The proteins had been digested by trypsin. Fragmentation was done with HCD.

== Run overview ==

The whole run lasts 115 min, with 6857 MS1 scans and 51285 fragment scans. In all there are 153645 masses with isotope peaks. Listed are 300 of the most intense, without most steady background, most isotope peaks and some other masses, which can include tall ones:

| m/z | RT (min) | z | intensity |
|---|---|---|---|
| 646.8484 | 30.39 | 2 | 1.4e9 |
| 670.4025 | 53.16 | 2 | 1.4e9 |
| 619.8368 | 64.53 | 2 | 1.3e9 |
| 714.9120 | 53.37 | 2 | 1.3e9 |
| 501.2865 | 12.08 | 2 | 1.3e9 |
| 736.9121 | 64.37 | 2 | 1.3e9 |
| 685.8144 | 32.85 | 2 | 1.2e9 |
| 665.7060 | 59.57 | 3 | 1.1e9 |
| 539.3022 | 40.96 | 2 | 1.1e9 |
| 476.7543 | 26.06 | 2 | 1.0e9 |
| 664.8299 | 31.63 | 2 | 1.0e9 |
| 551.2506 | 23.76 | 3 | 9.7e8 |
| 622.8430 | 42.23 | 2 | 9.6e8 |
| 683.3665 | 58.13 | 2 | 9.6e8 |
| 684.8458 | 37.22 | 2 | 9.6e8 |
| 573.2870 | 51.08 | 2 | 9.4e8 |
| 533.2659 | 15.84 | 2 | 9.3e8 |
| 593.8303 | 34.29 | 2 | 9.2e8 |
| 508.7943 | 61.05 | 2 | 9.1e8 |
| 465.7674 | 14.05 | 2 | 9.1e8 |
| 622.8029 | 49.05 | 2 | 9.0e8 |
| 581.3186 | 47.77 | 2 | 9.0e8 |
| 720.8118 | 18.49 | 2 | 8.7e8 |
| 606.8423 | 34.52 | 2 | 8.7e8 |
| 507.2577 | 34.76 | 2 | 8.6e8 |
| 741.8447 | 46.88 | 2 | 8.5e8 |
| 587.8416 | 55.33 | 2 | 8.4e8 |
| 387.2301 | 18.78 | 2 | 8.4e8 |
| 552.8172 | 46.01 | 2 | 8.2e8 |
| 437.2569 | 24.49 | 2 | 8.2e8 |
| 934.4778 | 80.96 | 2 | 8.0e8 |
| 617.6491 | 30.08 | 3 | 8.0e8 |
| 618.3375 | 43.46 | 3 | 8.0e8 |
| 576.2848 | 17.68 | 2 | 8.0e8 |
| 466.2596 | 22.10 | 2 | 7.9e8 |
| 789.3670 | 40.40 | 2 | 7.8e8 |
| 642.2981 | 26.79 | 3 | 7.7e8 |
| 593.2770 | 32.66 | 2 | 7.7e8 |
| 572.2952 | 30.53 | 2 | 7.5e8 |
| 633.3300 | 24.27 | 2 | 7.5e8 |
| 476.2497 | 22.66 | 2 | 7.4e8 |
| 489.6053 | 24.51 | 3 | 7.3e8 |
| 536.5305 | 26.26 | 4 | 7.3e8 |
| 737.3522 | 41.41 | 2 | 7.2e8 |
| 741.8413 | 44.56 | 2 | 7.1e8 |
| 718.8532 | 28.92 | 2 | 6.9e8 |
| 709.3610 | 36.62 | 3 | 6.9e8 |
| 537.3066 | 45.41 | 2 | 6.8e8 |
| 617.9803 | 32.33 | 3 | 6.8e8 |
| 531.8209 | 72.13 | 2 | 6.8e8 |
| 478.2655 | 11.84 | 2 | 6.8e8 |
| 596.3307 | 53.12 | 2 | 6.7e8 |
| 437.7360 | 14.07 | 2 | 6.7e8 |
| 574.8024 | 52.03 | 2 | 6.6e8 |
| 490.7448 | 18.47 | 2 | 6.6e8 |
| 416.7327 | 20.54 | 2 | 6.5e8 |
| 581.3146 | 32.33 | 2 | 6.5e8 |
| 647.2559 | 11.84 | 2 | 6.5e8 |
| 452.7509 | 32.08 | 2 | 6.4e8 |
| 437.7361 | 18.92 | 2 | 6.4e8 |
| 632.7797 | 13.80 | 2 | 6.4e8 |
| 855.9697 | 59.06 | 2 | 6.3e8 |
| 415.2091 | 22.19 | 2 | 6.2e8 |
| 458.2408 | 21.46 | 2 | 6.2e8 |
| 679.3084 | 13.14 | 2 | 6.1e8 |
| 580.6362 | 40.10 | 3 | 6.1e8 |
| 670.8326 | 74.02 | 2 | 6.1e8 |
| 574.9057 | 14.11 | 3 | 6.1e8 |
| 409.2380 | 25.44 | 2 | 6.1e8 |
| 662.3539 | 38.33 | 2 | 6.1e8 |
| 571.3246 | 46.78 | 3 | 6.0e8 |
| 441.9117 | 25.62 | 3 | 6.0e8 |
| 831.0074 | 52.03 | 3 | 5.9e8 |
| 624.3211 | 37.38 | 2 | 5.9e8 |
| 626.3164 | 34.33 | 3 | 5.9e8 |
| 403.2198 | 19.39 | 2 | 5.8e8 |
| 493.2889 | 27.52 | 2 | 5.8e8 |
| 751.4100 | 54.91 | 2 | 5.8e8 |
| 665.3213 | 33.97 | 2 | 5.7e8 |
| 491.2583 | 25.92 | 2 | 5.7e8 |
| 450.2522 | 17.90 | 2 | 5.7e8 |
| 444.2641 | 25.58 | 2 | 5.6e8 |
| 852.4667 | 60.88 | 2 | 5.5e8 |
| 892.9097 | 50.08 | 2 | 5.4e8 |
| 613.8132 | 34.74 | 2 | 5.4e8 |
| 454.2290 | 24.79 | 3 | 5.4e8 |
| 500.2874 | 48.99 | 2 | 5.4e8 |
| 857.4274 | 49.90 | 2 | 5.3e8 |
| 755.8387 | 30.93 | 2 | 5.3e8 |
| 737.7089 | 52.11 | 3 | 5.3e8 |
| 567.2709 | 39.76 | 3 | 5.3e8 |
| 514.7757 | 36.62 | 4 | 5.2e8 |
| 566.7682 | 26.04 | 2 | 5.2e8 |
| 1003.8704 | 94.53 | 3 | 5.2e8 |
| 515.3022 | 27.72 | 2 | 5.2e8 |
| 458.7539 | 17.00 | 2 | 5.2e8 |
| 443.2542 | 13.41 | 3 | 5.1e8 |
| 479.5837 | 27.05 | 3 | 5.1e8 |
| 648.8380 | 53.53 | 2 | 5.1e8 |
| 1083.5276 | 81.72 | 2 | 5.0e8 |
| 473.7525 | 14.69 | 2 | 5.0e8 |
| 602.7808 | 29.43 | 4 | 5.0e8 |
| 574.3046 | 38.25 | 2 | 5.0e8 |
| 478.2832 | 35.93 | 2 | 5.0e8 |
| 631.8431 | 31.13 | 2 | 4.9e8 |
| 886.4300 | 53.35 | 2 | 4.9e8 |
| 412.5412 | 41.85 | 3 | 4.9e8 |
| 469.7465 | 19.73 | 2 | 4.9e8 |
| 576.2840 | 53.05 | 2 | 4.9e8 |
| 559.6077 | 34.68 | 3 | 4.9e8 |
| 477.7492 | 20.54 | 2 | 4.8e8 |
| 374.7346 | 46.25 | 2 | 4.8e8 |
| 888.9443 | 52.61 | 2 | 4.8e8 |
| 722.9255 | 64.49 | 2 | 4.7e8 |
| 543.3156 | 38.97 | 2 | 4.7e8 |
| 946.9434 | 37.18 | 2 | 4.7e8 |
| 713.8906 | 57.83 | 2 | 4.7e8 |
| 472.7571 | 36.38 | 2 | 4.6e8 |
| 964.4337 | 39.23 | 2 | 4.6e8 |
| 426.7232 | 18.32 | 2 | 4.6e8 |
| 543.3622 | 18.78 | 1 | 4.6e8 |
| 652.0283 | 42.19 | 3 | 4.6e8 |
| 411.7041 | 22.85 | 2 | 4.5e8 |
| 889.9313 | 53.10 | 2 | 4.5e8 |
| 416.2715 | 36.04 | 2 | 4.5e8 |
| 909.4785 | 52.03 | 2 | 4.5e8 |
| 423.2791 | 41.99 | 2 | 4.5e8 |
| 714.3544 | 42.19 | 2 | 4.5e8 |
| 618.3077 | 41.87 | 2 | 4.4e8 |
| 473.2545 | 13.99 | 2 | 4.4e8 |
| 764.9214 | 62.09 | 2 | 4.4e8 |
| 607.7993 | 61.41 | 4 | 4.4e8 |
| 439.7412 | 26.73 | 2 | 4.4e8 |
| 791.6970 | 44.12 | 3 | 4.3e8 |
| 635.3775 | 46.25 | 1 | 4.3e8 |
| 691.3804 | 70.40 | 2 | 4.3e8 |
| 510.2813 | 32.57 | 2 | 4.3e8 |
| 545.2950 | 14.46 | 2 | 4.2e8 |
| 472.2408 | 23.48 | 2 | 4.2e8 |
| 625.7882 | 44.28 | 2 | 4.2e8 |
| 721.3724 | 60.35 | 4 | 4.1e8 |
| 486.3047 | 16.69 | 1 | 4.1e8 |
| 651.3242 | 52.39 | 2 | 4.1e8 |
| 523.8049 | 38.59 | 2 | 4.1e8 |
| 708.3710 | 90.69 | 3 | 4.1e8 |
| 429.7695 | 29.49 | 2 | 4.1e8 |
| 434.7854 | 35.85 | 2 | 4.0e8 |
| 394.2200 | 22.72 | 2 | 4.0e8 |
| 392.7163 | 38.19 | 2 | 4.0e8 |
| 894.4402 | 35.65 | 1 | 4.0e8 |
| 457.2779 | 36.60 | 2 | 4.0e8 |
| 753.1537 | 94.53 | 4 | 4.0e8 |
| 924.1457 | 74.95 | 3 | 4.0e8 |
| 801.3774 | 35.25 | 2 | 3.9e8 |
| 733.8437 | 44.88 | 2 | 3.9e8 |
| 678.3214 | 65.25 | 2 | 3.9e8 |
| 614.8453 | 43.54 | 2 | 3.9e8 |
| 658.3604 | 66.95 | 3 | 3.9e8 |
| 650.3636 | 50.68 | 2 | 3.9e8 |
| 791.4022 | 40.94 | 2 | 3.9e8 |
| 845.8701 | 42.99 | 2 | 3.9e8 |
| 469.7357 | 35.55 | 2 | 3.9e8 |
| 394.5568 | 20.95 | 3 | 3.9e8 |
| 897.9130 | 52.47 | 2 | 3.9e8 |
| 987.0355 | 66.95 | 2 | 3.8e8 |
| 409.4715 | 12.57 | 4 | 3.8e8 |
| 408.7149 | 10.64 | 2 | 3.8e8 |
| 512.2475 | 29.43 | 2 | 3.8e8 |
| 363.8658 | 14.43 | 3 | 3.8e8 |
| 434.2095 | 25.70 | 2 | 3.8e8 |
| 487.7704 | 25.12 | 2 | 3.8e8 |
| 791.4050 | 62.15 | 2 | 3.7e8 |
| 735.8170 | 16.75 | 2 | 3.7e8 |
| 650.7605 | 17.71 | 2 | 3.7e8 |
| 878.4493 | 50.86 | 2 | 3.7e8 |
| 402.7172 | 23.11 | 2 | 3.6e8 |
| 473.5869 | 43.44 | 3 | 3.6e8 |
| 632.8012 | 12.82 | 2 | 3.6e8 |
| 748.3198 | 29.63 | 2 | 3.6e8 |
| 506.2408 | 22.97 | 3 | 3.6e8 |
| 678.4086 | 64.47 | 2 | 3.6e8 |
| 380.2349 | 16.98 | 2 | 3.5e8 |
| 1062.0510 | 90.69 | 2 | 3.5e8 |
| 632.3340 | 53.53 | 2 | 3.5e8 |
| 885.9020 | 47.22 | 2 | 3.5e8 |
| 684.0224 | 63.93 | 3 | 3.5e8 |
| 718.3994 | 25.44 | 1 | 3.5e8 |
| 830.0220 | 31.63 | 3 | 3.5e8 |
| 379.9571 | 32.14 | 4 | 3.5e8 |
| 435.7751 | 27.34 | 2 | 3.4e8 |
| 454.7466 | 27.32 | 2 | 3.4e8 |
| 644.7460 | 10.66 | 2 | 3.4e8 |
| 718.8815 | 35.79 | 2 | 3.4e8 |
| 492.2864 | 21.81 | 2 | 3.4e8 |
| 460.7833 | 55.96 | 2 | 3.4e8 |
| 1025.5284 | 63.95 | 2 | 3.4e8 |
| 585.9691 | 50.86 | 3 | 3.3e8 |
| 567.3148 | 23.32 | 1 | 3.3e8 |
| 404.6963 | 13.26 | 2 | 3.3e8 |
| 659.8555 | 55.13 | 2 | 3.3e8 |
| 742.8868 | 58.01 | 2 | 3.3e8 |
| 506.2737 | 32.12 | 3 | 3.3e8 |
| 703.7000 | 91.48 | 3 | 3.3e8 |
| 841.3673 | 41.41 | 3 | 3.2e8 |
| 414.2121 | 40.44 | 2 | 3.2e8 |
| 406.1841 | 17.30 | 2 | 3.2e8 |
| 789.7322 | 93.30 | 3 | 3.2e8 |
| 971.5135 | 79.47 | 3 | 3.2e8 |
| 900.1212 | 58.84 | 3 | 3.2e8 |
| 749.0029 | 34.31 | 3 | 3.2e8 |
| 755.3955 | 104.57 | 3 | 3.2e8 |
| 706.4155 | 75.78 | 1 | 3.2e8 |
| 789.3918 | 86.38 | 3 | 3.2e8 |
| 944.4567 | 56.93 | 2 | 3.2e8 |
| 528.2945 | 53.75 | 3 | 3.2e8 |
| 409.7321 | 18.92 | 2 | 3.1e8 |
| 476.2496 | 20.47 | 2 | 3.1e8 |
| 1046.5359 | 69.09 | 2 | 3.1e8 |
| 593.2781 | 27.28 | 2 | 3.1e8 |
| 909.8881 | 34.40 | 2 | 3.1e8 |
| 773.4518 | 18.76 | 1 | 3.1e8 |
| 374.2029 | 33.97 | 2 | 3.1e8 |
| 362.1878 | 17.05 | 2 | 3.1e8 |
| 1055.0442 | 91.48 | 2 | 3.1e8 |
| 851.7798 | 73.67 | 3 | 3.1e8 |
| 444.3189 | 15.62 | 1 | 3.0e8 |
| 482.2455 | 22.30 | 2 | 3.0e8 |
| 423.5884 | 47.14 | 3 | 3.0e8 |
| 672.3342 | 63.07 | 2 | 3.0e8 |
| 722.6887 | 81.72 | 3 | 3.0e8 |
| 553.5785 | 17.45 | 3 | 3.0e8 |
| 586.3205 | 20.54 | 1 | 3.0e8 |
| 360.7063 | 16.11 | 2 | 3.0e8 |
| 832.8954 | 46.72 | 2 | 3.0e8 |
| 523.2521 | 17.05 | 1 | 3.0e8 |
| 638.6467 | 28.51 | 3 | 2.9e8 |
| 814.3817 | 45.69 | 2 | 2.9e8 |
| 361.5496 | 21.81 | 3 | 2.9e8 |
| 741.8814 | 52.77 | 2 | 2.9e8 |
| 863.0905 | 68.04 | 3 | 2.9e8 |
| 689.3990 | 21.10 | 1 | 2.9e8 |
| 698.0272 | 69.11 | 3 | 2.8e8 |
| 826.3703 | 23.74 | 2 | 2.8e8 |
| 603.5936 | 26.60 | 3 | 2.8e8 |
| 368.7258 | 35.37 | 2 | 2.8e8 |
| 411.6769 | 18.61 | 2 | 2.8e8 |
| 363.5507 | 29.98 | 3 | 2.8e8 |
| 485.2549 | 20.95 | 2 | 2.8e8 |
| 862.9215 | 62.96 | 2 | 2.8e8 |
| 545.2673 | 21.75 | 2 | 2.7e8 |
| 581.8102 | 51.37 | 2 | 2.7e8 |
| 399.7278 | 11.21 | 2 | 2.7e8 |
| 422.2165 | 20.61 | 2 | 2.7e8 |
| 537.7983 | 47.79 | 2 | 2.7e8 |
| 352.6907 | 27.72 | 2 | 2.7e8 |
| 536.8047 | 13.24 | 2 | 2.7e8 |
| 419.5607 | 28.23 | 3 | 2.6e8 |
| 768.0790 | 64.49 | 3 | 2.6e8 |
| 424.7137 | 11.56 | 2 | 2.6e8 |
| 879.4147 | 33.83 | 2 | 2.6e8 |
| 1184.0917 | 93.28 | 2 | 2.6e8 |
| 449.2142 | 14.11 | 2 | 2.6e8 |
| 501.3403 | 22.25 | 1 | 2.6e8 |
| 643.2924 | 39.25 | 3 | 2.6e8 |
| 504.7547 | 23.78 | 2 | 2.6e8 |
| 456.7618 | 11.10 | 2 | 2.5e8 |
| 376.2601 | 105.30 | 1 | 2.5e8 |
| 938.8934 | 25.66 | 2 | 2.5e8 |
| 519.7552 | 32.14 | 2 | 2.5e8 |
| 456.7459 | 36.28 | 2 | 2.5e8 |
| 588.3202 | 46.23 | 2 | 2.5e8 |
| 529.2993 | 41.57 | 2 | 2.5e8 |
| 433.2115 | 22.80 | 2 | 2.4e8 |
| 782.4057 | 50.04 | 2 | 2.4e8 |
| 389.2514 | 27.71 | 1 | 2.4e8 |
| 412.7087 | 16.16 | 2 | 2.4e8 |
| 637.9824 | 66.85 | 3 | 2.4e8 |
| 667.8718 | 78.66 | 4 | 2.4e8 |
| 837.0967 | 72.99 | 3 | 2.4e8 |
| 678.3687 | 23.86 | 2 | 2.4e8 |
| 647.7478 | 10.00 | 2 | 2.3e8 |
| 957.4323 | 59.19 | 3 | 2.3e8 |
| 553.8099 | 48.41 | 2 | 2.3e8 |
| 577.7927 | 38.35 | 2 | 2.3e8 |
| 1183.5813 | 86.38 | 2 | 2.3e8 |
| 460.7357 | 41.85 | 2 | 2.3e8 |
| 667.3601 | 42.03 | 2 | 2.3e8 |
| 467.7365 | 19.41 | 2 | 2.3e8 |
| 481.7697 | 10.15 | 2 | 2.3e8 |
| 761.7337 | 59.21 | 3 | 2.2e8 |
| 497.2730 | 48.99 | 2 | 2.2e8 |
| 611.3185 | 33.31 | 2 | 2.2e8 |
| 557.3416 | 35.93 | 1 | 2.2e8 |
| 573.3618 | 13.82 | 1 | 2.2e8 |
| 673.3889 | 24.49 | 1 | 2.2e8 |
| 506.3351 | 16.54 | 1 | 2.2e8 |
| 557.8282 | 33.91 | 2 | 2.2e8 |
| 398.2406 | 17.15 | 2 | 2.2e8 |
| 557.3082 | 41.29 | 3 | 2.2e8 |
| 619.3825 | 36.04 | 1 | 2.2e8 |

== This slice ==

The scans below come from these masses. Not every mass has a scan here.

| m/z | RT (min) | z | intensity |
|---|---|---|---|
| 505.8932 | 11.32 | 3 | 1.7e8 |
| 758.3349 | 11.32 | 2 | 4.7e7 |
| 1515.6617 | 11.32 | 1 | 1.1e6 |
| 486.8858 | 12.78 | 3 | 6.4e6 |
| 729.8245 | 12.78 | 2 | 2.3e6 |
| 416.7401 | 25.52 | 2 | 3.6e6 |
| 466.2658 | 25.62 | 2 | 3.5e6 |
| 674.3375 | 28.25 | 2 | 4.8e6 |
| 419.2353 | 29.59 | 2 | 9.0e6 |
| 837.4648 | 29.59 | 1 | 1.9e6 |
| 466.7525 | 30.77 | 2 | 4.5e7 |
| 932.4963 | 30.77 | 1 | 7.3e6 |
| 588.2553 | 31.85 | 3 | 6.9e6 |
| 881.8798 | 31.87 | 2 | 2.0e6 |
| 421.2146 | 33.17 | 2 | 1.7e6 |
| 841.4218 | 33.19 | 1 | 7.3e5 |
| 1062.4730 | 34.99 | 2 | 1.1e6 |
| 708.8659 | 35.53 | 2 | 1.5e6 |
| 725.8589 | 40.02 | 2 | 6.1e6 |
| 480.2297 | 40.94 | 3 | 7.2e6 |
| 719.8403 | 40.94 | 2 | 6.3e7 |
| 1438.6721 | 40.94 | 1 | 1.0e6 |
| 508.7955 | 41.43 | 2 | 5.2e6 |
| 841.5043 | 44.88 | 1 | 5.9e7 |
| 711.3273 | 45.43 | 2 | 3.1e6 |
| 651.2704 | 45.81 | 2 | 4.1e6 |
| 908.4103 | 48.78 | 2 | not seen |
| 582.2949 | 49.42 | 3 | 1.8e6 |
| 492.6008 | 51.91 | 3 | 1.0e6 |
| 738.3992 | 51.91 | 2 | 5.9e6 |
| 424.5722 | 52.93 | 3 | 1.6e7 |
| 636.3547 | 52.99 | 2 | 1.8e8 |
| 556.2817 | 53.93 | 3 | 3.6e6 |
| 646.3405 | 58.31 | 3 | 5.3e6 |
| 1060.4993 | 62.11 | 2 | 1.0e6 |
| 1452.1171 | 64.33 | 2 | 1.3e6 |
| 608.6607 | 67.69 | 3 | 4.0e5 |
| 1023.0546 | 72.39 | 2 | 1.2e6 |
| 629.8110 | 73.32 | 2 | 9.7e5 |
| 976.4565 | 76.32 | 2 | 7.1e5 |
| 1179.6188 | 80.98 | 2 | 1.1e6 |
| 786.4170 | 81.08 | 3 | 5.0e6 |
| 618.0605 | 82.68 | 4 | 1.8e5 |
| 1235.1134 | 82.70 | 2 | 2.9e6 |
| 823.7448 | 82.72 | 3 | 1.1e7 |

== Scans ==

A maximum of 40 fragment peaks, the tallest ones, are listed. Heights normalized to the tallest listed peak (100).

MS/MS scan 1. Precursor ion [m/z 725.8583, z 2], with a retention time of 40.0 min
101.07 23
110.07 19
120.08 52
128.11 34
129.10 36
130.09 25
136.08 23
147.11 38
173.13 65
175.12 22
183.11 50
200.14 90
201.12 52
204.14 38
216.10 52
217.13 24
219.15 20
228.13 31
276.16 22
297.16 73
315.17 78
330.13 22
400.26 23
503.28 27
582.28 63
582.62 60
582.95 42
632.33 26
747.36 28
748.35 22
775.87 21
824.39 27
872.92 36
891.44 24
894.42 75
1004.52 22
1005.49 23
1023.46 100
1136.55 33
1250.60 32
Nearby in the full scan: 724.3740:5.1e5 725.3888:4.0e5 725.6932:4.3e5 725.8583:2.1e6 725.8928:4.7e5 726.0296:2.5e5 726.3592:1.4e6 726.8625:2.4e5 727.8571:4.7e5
Peak identities:
mz,ion
147.11,y1
276.16,y2
503.28,y4
632.33,y5
747.36,y6
894.42,y7
1023.46,y8
1136.55,y9
1250.60,y10
201.12,b2
315.17,b3
129.10,y1-18
130.09,y1-17
183.11,b2-18
297.16,b3-18
173.13,a2
200.14,NI-28 internal
216.10,TN internal
228.13,NI internal
120.08,immonium F
Possible peptides:
1. VTNIEFDENLEK: confident, 99%

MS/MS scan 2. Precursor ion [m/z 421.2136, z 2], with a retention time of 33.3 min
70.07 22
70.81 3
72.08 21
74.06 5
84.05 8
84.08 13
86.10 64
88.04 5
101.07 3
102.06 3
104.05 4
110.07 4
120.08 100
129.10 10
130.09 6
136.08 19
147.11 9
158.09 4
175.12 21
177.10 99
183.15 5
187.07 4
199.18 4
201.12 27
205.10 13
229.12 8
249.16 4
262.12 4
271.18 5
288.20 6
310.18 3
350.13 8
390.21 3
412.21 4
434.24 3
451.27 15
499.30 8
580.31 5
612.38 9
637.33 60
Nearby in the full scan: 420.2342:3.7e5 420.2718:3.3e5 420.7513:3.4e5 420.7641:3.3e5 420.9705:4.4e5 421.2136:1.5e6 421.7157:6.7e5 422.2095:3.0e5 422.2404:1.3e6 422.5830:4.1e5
Peak identities:
mz,ion
175.12,y1
288.20,y2
451.27,y3
580.31,y4
637.33,y5
205.10,b2
262.12,b3
158.09,y1-17
271.18,y2-17
434.24,y3-17
177.10,a2
412.21,parent-18^2+
187.07,GE internal
350.13,GEY internal
84.05,immonium E-18
86.10,immonium L/I
102.06,immonium E
120.08,immonium F
136.08,immonium Y
Possible peptides:
1. GFGEYIR: confident, 99%

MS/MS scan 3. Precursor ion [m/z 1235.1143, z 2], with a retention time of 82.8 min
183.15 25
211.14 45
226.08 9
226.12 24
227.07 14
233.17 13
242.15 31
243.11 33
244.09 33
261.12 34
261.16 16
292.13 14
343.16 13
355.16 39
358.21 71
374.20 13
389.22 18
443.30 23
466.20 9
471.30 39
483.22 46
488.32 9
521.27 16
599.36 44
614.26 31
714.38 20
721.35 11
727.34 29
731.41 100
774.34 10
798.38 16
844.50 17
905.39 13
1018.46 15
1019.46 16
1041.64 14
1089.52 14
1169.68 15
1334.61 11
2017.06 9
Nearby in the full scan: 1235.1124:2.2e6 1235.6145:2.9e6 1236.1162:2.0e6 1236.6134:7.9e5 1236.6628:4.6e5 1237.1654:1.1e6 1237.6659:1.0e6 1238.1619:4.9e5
Peak identities:
mz,ion
261.12,y2
374.20,y3
521.27,y4
731.41,y6
844.50,y7
292.13,b2
774.34,b6
905.39,b7
1018.46,b8
1089.52,b9
243.11,y2-18
244.09,y2-17
714.38,y6-17
355.16,PQE internal
358.21,PLF internal
389.22,FLQ internal
471.30,LPLF internal
483.22,QPQE internal
599.36,PLFLQ internal
614.26,PQEQM internal
727.34,PQEQMI internal
1019.46,b8 M+1
Possible peptides:
1. YQPQEQMIASSYAQLPLFLQN: confident, 99%

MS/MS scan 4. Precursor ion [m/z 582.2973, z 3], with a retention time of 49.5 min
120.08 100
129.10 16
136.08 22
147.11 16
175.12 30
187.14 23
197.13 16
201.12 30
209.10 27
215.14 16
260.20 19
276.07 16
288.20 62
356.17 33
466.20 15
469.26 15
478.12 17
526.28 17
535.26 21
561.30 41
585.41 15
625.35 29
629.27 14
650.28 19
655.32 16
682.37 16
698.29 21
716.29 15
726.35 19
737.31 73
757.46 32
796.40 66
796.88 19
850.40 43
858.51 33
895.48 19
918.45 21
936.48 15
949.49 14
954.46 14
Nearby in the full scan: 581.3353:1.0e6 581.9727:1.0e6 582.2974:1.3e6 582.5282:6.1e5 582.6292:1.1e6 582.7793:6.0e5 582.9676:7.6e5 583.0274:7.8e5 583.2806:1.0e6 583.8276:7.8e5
Peak identities:
mz,ion
147.11,y1
260.20,y2
535.26,y4
650.28,y5
737.31,y6
850.40,y7
209.10,b2
356.17,b3
469.26,b4
526.28,b5
625.35,b6
682.37,b7
895.48,b9
129.10,y1-18
201.12,LS internal
276.07,DC(cam) internal
478.12,SDC(cam)D internal
120.08,immonium F
Possible peptides:
1. AHFIGVGNVLSDC(cam)DLK: confident, 98%

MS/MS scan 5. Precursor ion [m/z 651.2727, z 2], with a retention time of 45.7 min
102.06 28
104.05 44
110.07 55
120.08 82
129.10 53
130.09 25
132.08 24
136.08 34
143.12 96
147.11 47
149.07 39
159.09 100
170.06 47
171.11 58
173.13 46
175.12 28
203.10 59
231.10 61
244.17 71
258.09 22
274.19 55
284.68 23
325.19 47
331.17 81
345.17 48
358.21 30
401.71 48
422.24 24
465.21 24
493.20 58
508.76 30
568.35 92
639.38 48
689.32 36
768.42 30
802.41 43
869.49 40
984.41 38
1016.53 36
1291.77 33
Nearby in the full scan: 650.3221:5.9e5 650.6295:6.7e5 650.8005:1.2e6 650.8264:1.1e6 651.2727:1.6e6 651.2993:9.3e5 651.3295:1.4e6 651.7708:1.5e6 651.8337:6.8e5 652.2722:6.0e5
Peak identities:
mz,ion
147.11,y1
422.24,y4
984.41,y9
129.10,y1-18
130.09,y1-17
104.05,immonium M
120.08,immonium F
159.09,immonium W
Possible peptides:
1. WMDDNSMAGFK: probable, 90%

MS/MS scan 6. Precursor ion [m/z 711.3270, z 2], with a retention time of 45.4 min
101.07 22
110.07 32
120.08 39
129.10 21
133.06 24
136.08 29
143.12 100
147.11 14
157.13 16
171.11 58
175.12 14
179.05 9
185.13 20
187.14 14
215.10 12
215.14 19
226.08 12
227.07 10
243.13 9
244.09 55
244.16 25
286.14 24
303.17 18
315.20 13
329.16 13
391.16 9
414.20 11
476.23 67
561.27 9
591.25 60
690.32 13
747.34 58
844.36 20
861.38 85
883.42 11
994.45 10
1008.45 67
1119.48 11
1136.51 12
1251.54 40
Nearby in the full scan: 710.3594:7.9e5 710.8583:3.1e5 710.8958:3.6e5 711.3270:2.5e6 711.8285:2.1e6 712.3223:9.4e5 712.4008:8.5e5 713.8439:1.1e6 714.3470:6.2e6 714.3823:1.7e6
Peak identities:
mz,ion
175.12,y1
329.16,y3
476.23,y4
591.25,y5
690.32,y6
747.34,y7
861.38,y8
1008.45,y9
1136.51,y10
1251.54,y11
171.11,b2
286.14,b3
414.20,b4
561.27,b5
844.36,y8-17
1119.48,y10-17
143.12,a2
215.10,VD internal
244.09,DQ internal
391.16,DQF internal
101.07,immonium Q
120.08,immonium F
Possible peptides:
1. AVDQFNGVDFN(-nh3)GR: likely, 75%

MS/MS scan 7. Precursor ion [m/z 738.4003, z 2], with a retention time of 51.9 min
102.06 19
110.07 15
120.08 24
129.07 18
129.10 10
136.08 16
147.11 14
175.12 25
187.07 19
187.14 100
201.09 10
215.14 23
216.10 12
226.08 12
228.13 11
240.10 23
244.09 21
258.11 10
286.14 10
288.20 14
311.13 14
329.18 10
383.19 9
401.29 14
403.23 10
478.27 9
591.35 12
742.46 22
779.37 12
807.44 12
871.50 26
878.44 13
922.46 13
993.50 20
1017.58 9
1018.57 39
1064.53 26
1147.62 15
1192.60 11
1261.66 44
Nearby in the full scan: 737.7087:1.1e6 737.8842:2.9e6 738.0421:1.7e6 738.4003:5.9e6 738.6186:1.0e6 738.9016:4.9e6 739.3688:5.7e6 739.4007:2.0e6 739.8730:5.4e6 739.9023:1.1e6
Peak identities:
mz,ion
175.12,y1
288.20,y2
401.29,y3
742.46,y6
871.50,y7
1018.57,y8
1147.62,y9
1261.66,y10
215.14,b2
329.18,b3
187.14,a2
216.10,NE-28 internal
226.08,NE-18 internal
228.13,IN internal
244.09,NE internal
102.06,immonium E
120.08,immonium F
Possible peptides:
1. TINEFENQVLLR: confident, 99%
Another precursor seems to contribute: DAVQAADYVEQLR (2+), giving b2 187.07, b3 286.14, y6 807.44, y7 922.46, y8 993.50, y9 1064.53, y10 1192.60

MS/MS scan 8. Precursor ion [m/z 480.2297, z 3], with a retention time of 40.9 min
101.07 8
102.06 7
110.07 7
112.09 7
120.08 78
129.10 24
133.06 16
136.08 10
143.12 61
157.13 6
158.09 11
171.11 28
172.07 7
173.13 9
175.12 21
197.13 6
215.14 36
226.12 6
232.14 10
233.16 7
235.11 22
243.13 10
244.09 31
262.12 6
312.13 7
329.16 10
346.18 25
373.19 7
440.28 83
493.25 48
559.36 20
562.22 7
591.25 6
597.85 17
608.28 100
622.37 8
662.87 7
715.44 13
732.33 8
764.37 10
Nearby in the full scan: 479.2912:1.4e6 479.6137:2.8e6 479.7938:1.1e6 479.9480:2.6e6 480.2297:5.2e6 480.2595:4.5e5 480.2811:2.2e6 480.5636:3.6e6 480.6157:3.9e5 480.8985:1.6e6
Peak identities:
mz,ion
175.12,y1
232.14,y2
346.18,y3
493.25,y4
608.28,y5
764.37,y7
171.11,b2
732.33,b7
158.09,y1-17
329.16,y3-17
591.25,y5-17
143.12,a2
172.07,NG internal
244.09,DQ internal
262.12,FN internal
101.07,immonium Q
112.09,immonium R-17
120.08,immonium F
Possible peptides:
1. AVDQFNGVDFNGR: confident, 99%

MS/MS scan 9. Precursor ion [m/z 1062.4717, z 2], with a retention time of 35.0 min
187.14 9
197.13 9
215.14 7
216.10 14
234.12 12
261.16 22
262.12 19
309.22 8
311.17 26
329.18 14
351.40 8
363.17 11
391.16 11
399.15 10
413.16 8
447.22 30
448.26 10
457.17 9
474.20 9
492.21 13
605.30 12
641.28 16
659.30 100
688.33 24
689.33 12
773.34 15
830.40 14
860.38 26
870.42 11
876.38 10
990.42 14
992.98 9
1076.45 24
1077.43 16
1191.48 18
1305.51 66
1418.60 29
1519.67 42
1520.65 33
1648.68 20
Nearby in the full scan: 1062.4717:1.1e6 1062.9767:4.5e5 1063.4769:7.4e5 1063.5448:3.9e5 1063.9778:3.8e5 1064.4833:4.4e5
Peak identities:
mz,ion
261.16,y2
447.22,y4
659.30,y6
773.34,y7
860.38,y8
1076.45,y10
1191.48,y11
1305.51,y12
1418.60,y13
1519.67,y14
1648.68,y15
215.14,b2
329.18,b3
605.30,b5
641.28,y6-18
197.13,b2-18
311.17,b3-18
688.33,b6-18
689.33,b6-17
187.14,a2
216.10,TN internal
234.12,NF-28 internal
262.12,NF internal
363.17,TNF internal
391.16,NFE internal
399.15,PDGE internal
492.21,TNFE internal
Possible peptides:
1. LTNFETINDSESNPDGENK: confident, 99%

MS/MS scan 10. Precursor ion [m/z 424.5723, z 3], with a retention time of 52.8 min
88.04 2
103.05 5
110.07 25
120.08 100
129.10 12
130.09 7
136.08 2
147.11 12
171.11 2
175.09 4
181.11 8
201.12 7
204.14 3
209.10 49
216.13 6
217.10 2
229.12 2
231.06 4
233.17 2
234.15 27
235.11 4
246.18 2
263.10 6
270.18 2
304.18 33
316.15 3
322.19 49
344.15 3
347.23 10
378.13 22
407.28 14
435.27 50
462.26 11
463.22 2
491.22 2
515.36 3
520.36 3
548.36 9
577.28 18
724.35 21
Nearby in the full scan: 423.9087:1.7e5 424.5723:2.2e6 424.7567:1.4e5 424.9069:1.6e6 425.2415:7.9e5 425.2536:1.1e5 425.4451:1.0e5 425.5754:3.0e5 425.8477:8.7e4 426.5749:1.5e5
Peak identities:
mz,ion
147.11,y1
234.15,y2
347.23,y3
462.26,y4
577.28,y5
724.35,y6
209.10,b2
322.19,b3
435.27,b4
548.36,b5
129.10,y1-18
130.09,y1-17
216.13,y2-18
304.18,b3-18
181.11,a2
407.28,a4
520.36,a5
201.12,LS internal
229.12,DL internal
231.06,DD internal
235.11,FD-28 internal
263.10,FD internal
316.15,DLS internal
344.15,DDL internal
378.13,FDD internal
491.22,IFDD internal
88.04,immonium D
110.07,immonium H
120.08,immonium F
Possible peptides:
1. HALIIFDDLSK: confident, 99%

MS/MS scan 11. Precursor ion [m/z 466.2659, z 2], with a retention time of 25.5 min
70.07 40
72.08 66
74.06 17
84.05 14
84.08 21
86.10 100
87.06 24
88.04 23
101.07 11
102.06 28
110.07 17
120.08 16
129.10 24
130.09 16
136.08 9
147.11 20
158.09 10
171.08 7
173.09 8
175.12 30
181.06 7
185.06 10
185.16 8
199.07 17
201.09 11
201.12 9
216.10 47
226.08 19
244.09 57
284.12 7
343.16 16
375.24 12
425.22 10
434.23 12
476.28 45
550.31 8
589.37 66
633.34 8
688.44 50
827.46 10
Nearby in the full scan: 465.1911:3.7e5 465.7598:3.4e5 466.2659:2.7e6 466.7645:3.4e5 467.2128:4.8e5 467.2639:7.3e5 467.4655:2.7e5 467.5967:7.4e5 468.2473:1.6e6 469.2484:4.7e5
Peak identities:
mz,ion
175.12,y1
375.24,y3
476.28,y4
589.37,y5
688.44,y6
244.09,b2
343.16,b3
158.09,y1-17
226.08,b2-18
87.06,a1
216.10,a2
201.12,SL internal
72.08,immonium V
74.06,immonium T
84.05,immonium E-18
86.10,immonium L/I
102.06,immonium E
Possible peptides:
1. NEVITSLR: confident, 99%

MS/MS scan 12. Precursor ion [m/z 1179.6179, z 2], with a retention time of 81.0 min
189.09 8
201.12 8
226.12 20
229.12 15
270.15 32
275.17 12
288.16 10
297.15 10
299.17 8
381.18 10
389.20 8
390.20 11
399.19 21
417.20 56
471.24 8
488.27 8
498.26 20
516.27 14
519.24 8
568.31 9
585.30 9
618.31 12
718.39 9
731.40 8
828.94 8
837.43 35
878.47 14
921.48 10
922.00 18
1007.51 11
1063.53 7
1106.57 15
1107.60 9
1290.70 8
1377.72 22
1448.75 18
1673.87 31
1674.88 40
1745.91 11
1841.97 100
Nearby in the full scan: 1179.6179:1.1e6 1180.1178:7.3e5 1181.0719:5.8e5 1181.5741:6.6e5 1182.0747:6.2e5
Peak identities:
mz,ion
275.17,y3
390.20,y4
519.24,y5
618.31,y6
731.40,y7
878.47,y8
1007.51,y9
1106.57,y10
1377.72,y13
1448.75,y14
1673.87,y16
837.43,y16^2+
1841.97,y18
921.48,y18^2+
189.09,b2
288.16,b3
417.20,b4
516.27,b5
201.12,y2-17
828.94,y16-17^2+
270.15,b3-18
399.19,b4-18
498.26,b5-18
389.20,a4
488.27,a5
226.12,PQ internal
229.12,VE internal
297.15,APQ internal
568.31,PQAGTI internal
1674.88,y16 M+1
Possible peptides:
1. TSVEVPAPQAGTIVEFLVEDGAK at M+1: confident, 99%

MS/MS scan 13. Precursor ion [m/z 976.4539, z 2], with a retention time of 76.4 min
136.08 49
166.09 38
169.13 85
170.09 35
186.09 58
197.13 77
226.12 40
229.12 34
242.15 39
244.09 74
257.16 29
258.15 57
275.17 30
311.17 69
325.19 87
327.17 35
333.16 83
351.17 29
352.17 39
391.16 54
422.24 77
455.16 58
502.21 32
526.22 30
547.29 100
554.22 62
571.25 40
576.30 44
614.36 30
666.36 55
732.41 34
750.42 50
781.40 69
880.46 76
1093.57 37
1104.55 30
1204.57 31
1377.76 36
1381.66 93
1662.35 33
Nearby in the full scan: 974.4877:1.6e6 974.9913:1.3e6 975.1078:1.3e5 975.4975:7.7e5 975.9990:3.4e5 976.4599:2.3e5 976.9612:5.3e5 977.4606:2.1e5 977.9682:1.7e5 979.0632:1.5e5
Peak identities:
mz,ion
275.17,y2
422.24,y3
666.36,y5
781.40,y6
880.46,y7
1093.57,y9
547.29,y9^2+
1381.66,y11
186.09,b2
571.25,b6
257.16,y2-18
258.15,y2-17
455.16,b5-17
554.22,b6-17
244.09,AGD internal
502.21,NVC(cam)Q internal
Possible peptides:
1. NAGDNVC(cam)QNVVDMLFQK: confident, 99%

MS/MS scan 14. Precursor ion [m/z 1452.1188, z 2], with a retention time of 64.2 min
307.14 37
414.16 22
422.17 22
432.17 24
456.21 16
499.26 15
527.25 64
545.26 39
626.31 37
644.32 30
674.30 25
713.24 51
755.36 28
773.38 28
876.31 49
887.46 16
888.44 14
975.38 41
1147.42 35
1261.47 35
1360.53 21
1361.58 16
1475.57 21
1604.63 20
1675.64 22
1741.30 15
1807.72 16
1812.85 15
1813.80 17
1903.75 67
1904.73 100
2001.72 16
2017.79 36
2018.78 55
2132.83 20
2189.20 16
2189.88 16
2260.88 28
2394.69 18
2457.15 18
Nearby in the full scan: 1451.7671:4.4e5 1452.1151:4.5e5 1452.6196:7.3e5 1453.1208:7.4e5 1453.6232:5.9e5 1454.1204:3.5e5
Peak identities:
mz,ion
307.14,y2
422.17,y3
713.24,y5
876.31,y6
975.38,y7
1147.42,y9
1261.47,y10
1360.53,y11
1475.57,y12
1604.63,y13
1675.64,y14
1903.75,y16
2017.79,y17
432.17,b5
545.26,b6
644.32,b7
773.38,b8
1813.80,b18
414.16,b5-18
527.25,b6-18
626.31,b7-18
755.36,b8-18
2018.78,y17 M+1
Possible peptides:
1. GSDATLVEINPMAEDVNGDVYC(cam)MDC(cam)K: confident, 99%

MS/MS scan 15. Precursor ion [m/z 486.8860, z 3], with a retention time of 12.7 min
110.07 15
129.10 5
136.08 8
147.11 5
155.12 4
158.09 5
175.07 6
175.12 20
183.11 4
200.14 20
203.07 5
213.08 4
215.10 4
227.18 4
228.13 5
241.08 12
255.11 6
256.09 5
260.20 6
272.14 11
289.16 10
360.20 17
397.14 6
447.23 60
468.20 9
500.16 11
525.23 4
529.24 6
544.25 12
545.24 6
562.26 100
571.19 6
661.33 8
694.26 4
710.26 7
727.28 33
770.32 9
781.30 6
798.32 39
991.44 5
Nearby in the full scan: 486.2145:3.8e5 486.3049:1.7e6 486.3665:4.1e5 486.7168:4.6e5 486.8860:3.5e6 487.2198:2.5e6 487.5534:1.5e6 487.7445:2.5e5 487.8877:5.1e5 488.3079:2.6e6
Peak identities:
mz,ion
175.12,y1
289.16,y2
360.20,y3
447.23,y4
562.26,y5
661.33,y6
991.44,y10
228.13,b2
525.23,b5
727.28,b7
798.32,b8
158.09,y1-17
272.14,y2-17
544.25,y5-18
545.24,y5-17
710.26,b7-17
781.30,b8-17
200.14,a2
770.32,a8
175.07,SD-28 internal
203.07,SD internal
213.08,CH-28 internal
215.10,VD internal
241.08,CH internal
397.14,HGSD internal
110.07,immonium H
Possible peptides:
1. NICHGSDAVDSANR: confident, 99%

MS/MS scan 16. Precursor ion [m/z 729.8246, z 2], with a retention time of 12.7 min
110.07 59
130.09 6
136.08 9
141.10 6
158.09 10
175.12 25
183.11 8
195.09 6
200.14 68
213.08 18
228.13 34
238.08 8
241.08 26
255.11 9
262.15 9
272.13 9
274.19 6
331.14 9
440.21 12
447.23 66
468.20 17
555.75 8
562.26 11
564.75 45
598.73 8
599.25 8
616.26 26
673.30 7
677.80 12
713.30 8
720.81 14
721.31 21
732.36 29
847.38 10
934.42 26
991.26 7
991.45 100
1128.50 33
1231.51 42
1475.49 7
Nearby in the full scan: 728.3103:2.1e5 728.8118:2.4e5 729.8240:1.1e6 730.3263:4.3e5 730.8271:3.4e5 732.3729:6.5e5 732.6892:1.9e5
The same neutral mass as scan 15, in a different charge state and at about the same time. Shared peaks include scan 15's b2, y1, y4, y5 and y10.
Peak identities:
mz,ion
175.12,y1
447.23,y4
562.26,y5
732.36,y7
847.38,y8
934.42,y9
991.45,y10
1128.50,y11
564.75,y11^2+
1231.51,y12
616.26,y12^2+
228.13,b2
331.14,b3
468.20,b4
158.09,y1-17
272.13,y2-17
555.75,y11-18^2+
200.14,a2
440.21,a4
720.81,parent-18^2+
721.31,parent-17^2+
195.09,HG internal
213.08,CH-28 internal
241.08,CH internal
110.07,immonium H
Possible peptides:
1. NICHGSDAVDSANR: confident, 99%

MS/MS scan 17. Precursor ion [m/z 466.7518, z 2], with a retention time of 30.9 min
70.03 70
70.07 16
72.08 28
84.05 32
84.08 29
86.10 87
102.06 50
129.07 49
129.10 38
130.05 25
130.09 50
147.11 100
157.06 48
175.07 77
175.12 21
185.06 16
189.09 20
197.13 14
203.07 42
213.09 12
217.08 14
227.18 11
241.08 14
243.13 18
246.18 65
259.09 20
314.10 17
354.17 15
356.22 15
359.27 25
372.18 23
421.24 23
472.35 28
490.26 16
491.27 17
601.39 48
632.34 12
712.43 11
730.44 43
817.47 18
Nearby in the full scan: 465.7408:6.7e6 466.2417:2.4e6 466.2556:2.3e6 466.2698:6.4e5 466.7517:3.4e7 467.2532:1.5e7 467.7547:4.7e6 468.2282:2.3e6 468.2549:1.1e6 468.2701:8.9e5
Peak identities:
mz,ion
147.11,y1
246.18,y2
359.27,y3
472.35,y4
601.39,y5
730.44,y6
817.47,y7
203.07,b2
129.10,y1-18
130.09,y1-17
712.43,y6-18
185.06,b2-18
314.10,b3-18
175.07,a2
189.09,SE-28 internal
217.08,SE internal
227.18,LL internal
241.08,EE-18 internal
243.13,EL internal
259.09,EE internal
354.17,EEL-18 internal
356.22,ELL internal
372.18,EEL internal
72.08,immonium V
84.05,immonium E-18
84.08,immonium K-17
86.10,immonium L/I
102.06,immonium E
Possible peptides:
1. N(deam)SEELLVK: confident, 99%

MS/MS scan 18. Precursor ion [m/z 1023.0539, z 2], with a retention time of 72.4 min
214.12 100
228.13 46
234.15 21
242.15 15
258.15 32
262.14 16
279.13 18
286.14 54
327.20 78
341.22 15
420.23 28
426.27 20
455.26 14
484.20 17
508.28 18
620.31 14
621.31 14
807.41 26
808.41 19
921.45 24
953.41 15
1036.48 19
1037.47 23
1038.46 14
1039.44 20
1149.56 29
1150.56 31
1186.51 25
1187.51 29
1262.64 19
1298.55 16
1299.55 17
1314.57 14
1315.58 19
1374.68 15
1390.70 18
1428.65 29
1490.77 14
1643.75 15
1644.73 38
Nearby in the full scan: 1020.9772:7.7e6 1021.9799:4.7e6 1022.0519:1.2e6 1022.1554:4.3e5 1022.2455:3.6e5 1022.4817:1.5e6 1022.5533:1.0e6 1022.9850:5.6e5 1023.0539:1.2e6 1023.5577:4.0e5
Peak identities:
mz,ion
262.14,y2
508.28,y4
807.41,y7
921.45,y8
1036.48,y9
1149.56,y10
1262.64,y11
1390.70,y12
214.12,b2
327.20,b3
426.27,b4
621.31,y5-18
341.22,IVQ internal
455.26,NIVQ internal
1037.47,y9 M+1
1150.56,y10 M+1
Possible peptides:
1. VNIVQVQILDNPAMFVDK at M+2: probable, 95%

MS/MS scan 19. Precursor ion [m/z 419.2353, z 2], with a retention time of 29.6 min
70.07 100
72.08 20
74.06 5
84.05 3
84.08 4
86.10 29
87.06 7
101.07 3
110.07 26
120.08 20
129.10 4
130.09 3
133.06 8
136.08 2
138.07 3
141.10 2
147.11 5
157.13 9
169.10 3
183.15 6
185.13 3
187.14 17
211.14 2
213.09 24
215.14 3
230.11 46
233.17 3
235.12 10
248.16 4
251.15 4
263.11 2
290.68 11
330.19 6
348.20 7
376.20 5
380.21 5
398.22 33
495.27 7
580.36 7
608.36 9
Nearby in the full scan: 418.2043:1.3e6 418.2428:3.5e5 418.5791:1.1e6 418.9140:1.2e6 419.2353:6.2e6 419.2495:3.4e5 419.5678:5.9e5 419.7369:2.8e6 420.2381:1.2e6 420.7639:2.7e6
Peak identities:
mz,ion
133.06,y1
230.11,y2
398.22,b3
495.27,b4
608.36,b5
213.09,y2-17
380.21,b3-18
233.17,a2
580.36,a5
183.15,PI-28 internal
211.14,PI internal
235.12,HP internal
251.15,LH internal
348.20,LHP internal
70.07,immonium P
86.10,immonium L/I
87.06,immonium N
110.07,immonium H
120.08,immonium F
Possible peptides:
1. FLHPIPN: confident, 98%

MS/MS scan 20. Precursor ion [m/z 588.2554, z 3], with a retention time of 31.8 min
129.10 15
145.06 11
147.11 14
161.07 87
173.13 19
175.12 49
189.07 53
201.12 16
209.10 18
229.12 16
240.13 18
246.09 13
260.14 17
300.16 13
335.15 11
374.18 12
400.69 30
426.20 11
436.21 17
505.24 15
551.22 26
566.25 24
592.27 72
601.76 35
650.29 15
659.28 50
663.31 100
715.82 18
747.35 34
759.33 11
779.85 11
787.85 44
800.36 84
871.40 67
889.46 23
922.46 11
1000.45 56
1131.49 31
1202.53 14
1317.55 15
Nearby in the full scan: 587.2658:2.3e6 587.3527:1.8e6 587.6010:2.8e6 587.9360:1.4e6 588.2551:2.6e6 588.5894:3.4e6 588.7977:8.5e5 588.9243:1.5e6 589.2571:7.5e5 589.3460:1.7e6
Peak identities:
mz,ion
175.12,y1
505.24,y4
592.27,y5
663.31,y6
800.36,y7
400.69,y7^2+
871.40,y8
436.21,y8^2+
1000.45,y9
1131.49,y10
566.25,y10^2+
1202.53,y11
601.76,y11^2+
1317.55,y12
659.28,y12^2+
715.82,y13^2+
787.85,y15^2+
189.07,b2
246.09,b3
161.07,a2
145.06,GS internal
173.13,SL-28 internal
201.12,SL internal
209.10,AH internal
229.12,LD internal
300.16,LDA internal
Possible peptides:
1. GMGSLDAMEAHASSQDR: confident, 99%

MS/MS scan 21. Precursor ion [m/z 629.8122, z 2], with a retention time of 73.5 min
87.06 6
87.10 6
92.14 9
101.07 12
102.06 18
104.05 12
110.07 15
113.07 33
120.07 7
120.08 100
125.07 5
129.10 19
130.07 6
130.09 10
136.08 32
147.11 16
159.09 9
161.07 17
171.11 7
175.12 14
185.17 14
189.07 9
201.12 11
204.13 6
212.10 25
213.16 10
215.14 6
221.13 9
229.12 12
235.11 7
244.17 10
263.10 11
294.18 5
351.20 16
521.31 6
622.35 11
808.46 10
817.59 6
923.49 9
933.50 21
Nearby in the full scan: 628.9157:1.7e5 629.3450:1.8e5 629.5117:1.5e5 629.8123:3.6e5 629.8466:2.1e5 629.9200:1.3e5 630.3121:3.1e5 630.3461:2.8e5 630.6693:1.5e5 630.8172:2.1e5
Peak identities:
mz,ion
147.11,y1
204.13,y2
351.20,y3
521.31,y5
622.35,y6
808.46,y8
923.49,y9
189.07,b2
129.10,y1-18
130.09,y1-17
161.07,a2
104.05,immonium M
120.08,immonium F
Possible peptides:
1. GMFDSVTGLFGK: confident, 99%

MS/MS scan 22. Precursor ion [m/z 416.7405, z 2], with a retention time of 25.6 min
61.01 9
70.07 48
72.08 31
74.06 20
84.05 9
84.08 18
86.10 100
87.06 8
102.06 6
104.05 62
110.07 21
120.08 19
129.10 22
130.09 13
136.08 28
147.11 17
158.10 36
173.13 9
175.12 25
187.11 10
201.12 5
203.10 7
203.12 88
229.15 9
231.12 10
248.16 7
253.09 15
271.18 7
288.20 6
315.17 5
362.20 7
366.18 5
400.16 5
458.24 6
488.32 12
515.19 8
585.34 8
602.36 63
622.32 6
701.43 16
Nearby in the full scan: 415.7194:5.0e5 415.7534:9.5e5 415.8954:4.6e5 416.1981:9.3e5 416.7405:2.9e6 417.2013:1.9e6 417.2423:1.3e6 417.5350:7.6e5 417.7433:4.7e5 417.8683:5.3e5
Peak identities:
mz,ion
175.12,y1
288.20,y2
488.32,y4
602.36,y5
701.43,y6
231.12,b2
271.18,y2-17
585.34,y5-17
203.12,a2
173.13,SI-28 internal
201.12,SI internal
315.17,NSI internal
72.08,immonium V
86.10,immonium L/I
87.06,immonium N
104.05,immonium M
Possible peptides:
1. MVNSILR: confident, 99%

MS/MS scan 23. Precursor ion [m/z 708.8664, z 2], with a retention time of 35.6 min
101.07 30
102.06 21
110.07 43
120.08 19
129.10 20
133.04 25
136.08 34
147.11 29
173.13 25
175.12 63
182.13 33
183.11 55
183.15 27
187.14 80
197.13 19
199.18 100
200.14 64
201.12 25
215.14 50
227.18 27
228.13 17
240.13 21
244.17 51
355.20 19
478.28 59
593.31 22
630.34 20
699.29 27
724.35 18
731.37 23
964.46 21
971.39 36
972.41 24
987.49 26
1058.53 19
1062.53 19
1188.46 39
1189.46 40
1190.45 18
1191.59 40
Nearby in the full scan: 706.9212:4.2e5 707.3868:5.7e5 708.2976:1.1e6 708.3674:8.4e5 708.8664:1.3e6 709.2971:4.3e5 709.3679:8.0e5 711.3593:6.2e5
Peak identities:
mz,ion
147.11,y1
244.17,y2
630.34,y6
987.49,y9
1058.53,y10
201.12,b2
129.10,y1-18
355.20,y3-18
183.11,b2-18
240.13,b3-18
173.13,a2
102.06,immonium E
Possible peptides:
1. LSGTADEISGIEPK: probable, 90%

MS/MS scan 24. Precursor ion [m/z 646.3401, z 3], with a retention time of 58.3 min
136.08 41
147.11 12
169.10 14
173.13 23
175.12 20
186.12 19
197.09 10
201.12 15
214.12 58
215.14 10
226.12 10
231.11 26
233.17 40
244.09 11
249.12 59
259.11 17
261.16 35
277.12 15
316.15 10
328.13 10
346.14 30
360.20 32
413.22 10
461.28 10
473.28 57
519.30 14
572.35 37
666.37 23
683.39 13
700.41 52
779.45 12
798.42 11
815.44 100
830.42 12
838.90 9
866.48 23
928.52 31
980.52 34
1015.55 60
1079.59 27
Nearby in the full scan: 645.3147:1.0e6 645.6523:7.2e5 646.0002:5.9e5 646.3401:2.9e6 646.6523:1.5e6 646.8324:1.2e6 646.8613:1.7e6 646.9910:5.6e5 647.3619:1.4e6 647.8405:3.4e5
Peak identities:
mz,ion
147.11,y1
261.16,y2
830.42,b15-17^2+
215.14,a2
Possible peptides:
1. LETDINQLEIALDHANK: possible, 60%

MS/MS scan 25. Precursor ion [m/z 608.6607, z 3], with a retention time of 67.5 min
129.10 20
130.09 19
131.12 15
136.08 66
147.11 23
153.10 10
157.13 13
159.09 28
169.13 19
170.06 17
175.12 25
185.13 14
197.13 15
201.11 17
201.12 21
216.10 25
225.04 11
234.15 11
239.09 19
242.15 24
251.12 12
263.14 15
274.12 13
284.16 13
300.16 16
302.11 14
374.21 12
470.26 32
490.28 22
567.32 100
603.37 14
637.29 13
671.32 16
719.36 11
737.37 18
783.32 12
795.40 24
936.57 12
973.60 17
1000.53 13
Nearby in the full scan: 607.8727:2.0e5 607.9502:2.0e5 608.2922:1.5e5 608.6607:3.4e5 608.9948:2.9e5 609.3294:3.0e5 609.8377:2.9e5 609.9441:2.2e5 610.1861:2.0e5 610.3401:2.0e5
Peak identities:
mz,ion
147.11,y1
470.26,y4
567.32,y5
284.16,y5^2+
795.40,y7
185.13,b2
300.16,b3
129.10,y1-18
130.09,y1-17
157.13,a2
242.15,LAG internal
Possible peptides:
1. IADLAGIEFVPMPPPEK: probable, 90%

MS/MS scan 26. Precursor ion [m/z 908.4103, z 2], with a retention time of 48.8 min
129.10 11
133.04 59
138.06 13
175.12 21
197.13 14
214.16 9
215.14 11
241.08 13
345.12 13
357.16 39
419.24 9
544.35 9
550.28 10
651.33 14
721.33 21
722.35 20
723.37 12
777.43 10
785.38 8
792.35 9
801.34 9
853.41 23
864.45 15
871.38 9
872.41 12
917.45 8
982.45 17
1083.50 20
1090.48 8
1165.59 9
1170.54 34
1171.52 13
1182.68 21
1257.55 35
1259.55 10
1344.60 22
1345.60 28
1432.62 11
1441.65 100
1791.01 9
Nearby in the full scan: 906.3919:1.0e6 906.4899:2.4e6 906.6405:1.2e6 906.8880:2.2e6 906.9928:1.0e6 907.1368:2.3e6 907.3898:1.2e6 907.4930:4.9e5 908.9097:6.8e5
Peak identities:
mz,ion
175.12,y1
419.24,y3
550.28,y4
651.33,y5
853.41,y7
982.45,y8
1083.50,y9
1170.54,y10
1257.55,y11
1344.60,y12
1441.65,y13
721.33,y13^2+
801.34,y14^2+
215.14,b2
197.13,b2-18
357.16,b3-18
345.12,C(cam)PS internal
133.04,immonium C(cam)
1345.60,y12 M+1
Possible peptides:
1. LTC(cam)PSSSTEMATMMIR: confident, 99%

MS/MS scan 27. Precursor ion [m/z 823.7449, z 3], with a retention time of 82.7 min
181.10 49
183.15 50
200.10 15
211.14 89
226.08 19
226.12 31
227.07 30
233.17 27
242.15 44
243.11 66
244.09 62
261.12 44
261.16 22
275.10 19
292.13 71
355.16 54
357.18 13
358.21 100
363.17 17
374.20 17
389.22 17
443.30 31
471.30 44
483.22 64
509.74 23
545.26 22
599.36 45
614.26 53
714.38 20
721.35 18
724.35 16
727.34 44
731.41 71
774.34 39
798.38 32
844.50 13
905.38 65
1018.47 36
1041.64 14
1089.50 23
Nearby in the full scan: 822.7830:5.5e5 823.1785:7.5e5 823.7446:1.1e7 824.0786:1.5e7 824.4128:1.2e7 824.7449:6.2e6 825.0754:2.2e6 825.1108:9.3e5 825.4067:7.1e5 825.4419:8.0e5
The same neutral mass as scan 3, in a different charge state and at about the same time. Shared peaks include that scan's b6, b7, b8, b9, y2, y3, y6 and y7.
Peak identities:
mz,ion
261.12,y2
374.20,y3
731.41,y6
844.50,y7
292.13,b2
774.34,b6
905.38,b7
1018.47,b8
1089.50,b9
243.11,y2-18
244.09,y2-17
357.18,y3-17
714.38,y6-17
275.10,b2-17
355.16,PQE internal
358.21,PLF internal
363.17,YAQ internal
389.22,FLQ internal
471.30,LPLF internal
483.22,QPQE internal
599.36,PLFLQ internal
614.26,PQEQM internal
727.34,PQEQMI internal
Possible peptides:
1. YQPQEQMIASSYAQLPLFLQN: probable, 90%

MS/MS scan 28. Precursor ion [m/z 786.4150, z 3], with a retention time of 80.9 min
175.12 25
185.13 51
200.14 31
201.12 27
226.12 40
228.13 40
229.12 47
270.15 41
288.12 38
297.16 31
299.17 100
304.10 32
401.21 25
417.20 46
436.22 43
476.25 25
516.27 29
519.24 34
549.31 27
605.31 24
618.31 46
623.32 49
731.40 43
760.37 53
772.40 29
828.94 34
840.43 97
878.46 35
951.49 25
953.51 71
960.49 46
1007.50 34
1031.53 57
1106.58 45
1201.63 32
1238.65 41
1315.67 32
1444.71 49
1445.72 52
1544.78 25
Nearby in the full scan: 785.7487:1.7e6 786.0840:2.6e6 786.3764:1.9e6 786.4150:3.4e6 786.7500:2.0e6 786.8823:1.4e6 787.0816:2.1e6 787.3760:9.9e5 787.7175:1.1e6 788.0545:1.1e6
Peak identities:
mz,ion
519.24,y5
618.31,y6
731.40,y7
878.46,y8
1007.50,y9
1106.58,y10
417.20,b4
516.27,b5
200.14,y2-18
201.12,y2-17
828.94,y16-17^2+
270.15,b3-18
297.16,APQ internal
Possible peptides:
1. TSVEVPAPQAGTIVEFLVEDGAK: probable, 90%
Another precursor seems to contribute: AINLSEALVENGLASLHFTAER (3+), giving y1 175.12, b2 185.13, b3 299.17, y4 476.25, y5 623.32, y6 760.37, y8 960.49, y9 1031.53, y11 1201.63, y13 1444.71

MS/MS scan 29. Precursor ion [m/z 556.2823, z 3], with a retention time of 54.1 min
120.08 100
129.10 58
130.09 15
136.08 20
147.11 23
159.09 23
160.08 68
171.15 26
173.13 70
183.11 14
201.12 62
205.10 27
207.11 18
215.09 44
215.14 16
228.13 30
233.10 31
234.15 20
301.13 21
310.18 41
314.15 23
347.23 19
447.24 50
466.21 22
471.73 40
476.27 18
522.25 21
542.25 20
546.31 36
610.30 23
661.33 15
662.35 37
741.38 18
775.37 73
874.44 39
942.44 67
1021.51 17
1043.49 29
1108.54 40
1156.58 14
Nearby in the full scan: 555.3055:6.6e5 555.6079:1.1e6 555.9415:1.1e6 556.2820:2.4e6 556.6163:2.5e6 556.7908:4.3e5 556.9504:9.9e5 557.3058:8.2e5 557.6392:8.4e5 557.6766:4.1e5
Peak identities:
mz,ion
147.11,y1
310.18,y2
447.24,y3
546.31,y4
661.33,y5
775.37,y6
874.44,y7
1021.51,y8
1108.54,y9
233.10,b2
129.10,y1-18
130.09,y1-17
215.09,b2-18
314.15,b3-18
205.10,a2
173.13,TV-28 internal
183.11,TV-18 internal
201.12,TV internal
228.13,VQ internal
301.13,HY internal
466.21,NDVH internal
120.08,immonium F
136.08,immonium Y
Possible peptides:
1. MTVVQSFVNDVHYK: confident, 99%
Another precursor seems to contribute: AKPSEIDMMWELSK (3+), giving y2 234.15, y3 347.23, y4 476.27, y5 662.35, b7 741.38

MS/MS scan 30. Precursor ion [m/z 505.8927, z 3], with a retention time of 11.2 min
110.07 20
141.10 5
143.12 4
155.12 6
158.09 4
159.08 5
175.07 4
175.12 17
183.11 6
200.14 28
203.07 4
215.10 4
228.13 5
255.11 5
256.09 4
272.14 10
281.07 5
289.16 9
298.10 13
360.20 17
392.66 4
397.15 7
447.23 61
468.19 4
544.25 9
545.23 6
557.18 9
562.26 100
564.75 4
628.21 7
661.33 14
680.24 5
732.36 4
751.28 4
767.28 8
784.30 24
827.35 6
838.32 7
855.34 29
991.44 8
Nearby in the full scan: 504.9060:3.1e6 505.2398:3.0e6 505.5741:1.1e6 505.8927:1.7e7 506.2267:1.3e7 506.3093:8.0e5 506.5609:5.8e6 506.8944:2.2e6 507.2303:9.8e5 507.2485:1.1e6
Compared with scan 15, the neutral mass is about 57.02 Da heavier. The peaks in common include scan 15's b2, y1, y2, y3, y4, y5, y6 and y10. Shifted by that mass: that scan's b7 to 784.30, b8 to 855.34.
Peak identities:
mz,ion
175.12,y1
289.16,y2
360.20,y3
447.23,y4
562.26,y5
661.33,y6
732.36,y7
991.44,y10
564.75,y11^2+
228.13,b2
784.30,b7
392.66,b7^2+
855.34,b8
158.09,y1-17
272.14,y2-17
544.25,y5-18
545.23,y5-17
767.28,b7-17
838.32,b8-17
200.14,a2
827.35,a8
159.08,SA internal
175.07,SD-28 internal
203.07,SD internal
215.10,VD internal
298.10,C(cam)H internal
397.15,HGSD internal
110.07,immonium H
Possible peptides:
1. NIC(cam)HGSDAVDSANR: confident, 99%

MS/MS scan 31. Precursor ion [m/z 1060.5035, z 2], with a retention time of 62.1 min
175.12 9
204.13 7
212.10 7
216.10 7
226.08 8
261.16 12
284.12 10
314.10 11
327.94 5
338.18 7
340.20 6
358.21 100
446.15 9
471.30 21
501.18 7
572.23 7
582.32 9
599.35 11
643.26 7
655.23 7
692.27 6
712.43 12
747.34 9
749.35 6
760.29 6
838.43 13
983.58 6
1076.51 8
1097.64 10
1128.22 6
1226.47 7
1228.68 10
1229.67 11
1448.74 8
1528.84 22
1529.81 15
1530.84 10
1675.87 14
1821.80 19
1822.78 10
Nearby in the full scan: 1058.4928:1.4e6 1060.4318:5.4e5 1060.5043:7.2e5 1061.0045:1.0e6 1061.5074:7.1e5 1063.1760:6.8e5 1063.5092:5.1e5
Peak identities:
mz,ion
204.13,y2
261.16,y3
358.21,y4
471.30,y5
599.35,y6
712.43,y7
983.58,y10
1097.64,y11
1228.68,y12
1448.74,y14
446.15,b4
340.20,y4-18
582.32,y6-17
314.10,b3-18
655.23,b6-17
212.10,NP internal
284.12,PEG internal
692.27,PEGYMN internal
1229.67,y12 M+1
Possible peptides:
1. DSENPEGYMNASLIQLPGGK: confident, 99%

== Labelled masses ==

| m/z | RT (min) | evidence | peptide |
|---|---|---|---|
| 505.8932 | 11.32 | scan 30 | NIC(cam)HGSDAVDSANR |
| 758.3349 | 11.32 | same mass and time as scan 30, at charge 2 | NIC(cam)HGSDAVDSANR |
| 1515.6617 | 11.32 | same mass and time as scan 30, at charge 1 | NIC(cam)HGSDAVDSANR |
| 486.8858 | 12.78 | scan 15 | NICHGSDAVDSANR |
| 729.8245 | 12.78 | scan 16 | NICHGSDAVDSANR |
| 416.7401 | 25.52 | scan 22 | MVNSILR |
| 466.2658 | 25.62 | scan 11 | NEVITSLR |
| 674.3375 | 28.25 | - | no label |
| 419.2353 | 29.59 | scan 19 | FLHPIPN |
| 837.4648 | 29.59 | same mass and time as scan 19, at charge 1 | FLHPIPN |
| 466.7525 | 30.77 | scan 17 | N(deam)SEELLVK |
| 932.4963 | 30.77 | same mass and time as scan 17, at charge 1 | N(deam)SEELLVK |
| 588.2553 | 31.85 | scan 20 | GMGSLDAMEAHASSQDR |
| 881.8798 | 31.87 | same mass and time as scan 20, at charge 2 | GMGSLDAMEAHASSQDR |
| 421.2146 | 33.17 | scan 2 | GFGEYIR |
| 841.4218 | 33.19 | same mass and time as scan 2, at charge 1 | GFGEYIR |
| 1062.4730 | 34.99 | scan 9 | LTNFETINDSESNPDGENK |
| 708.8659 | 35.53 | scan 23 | LSGTADEISGIEPK |
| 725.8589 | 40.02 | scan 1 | VTNIEFDENLEK |
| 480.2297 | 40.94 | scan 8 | AVDQFNGVDFNGR |
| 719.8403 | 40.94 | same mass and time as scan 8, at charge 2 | AVDQFNGVDFNGR |
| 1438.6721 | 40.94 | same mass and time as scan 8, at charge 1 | AVDQFNGVDFNGR |
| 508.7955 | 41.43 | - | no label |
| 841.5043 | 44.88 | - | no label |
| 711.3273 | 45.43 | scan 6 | AVDQFNGVDFN(-nh3)GR (uncertain) |
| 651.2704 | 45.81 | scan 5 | WMDDNSMAGFK |
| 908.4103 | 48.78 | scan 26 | LTC(cam)PSSSTEMATMMIR |
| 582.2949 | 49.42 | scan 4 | AHFIGVGNVLSDC(cam)DLK |
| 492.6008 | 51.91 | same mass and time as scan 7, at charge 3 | TINEFENQVLLR |
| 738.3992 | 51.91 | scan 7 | TINEFENQVLLR |
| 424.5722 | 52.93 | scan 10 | HALIIFDDLSK |
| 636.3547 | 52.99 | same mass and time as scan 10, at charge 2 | HALIIFDDLSK |
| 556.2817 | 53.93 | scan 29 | MTVVQSFVNDVHYK |
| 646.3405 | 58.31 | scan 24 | LETDINQLEIALDHANK (uncertain) |
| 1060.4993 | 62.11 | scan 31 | DSENPEGYMNASLIQLPGGK |
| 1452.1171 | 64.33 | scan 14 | GSDATLVEINPMAEDVNGDVYC(cam)MDC(cam)K |
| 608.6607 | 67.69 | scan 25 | IADLAGIEFVPMPPPEK |
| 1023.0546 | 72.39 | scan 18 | VNIVQVQILDNPAMFVDK at M+2 |
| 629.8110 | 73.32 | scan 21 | GMFDSVTGLFGK |
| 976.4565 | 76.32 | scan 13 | NAGDNVC(cam)QNVVDMLFQK |
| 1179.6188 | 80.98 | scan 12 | TSVEVPAPQAGTIVEFLVEDGAK at M+1 |
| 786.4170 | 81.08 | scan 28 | TSVEVPAPQAGTIVEFLVEDGAK |
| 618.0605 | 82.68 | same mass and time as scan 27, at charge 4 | YQPQEQMIASSYAQLPLFLQN |
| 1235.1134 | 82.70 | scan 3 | YQPQEQMIASSYAQLPLFLQN |
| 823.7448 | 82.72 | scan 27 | YQPQEQMIASSYAQLPLFLQN |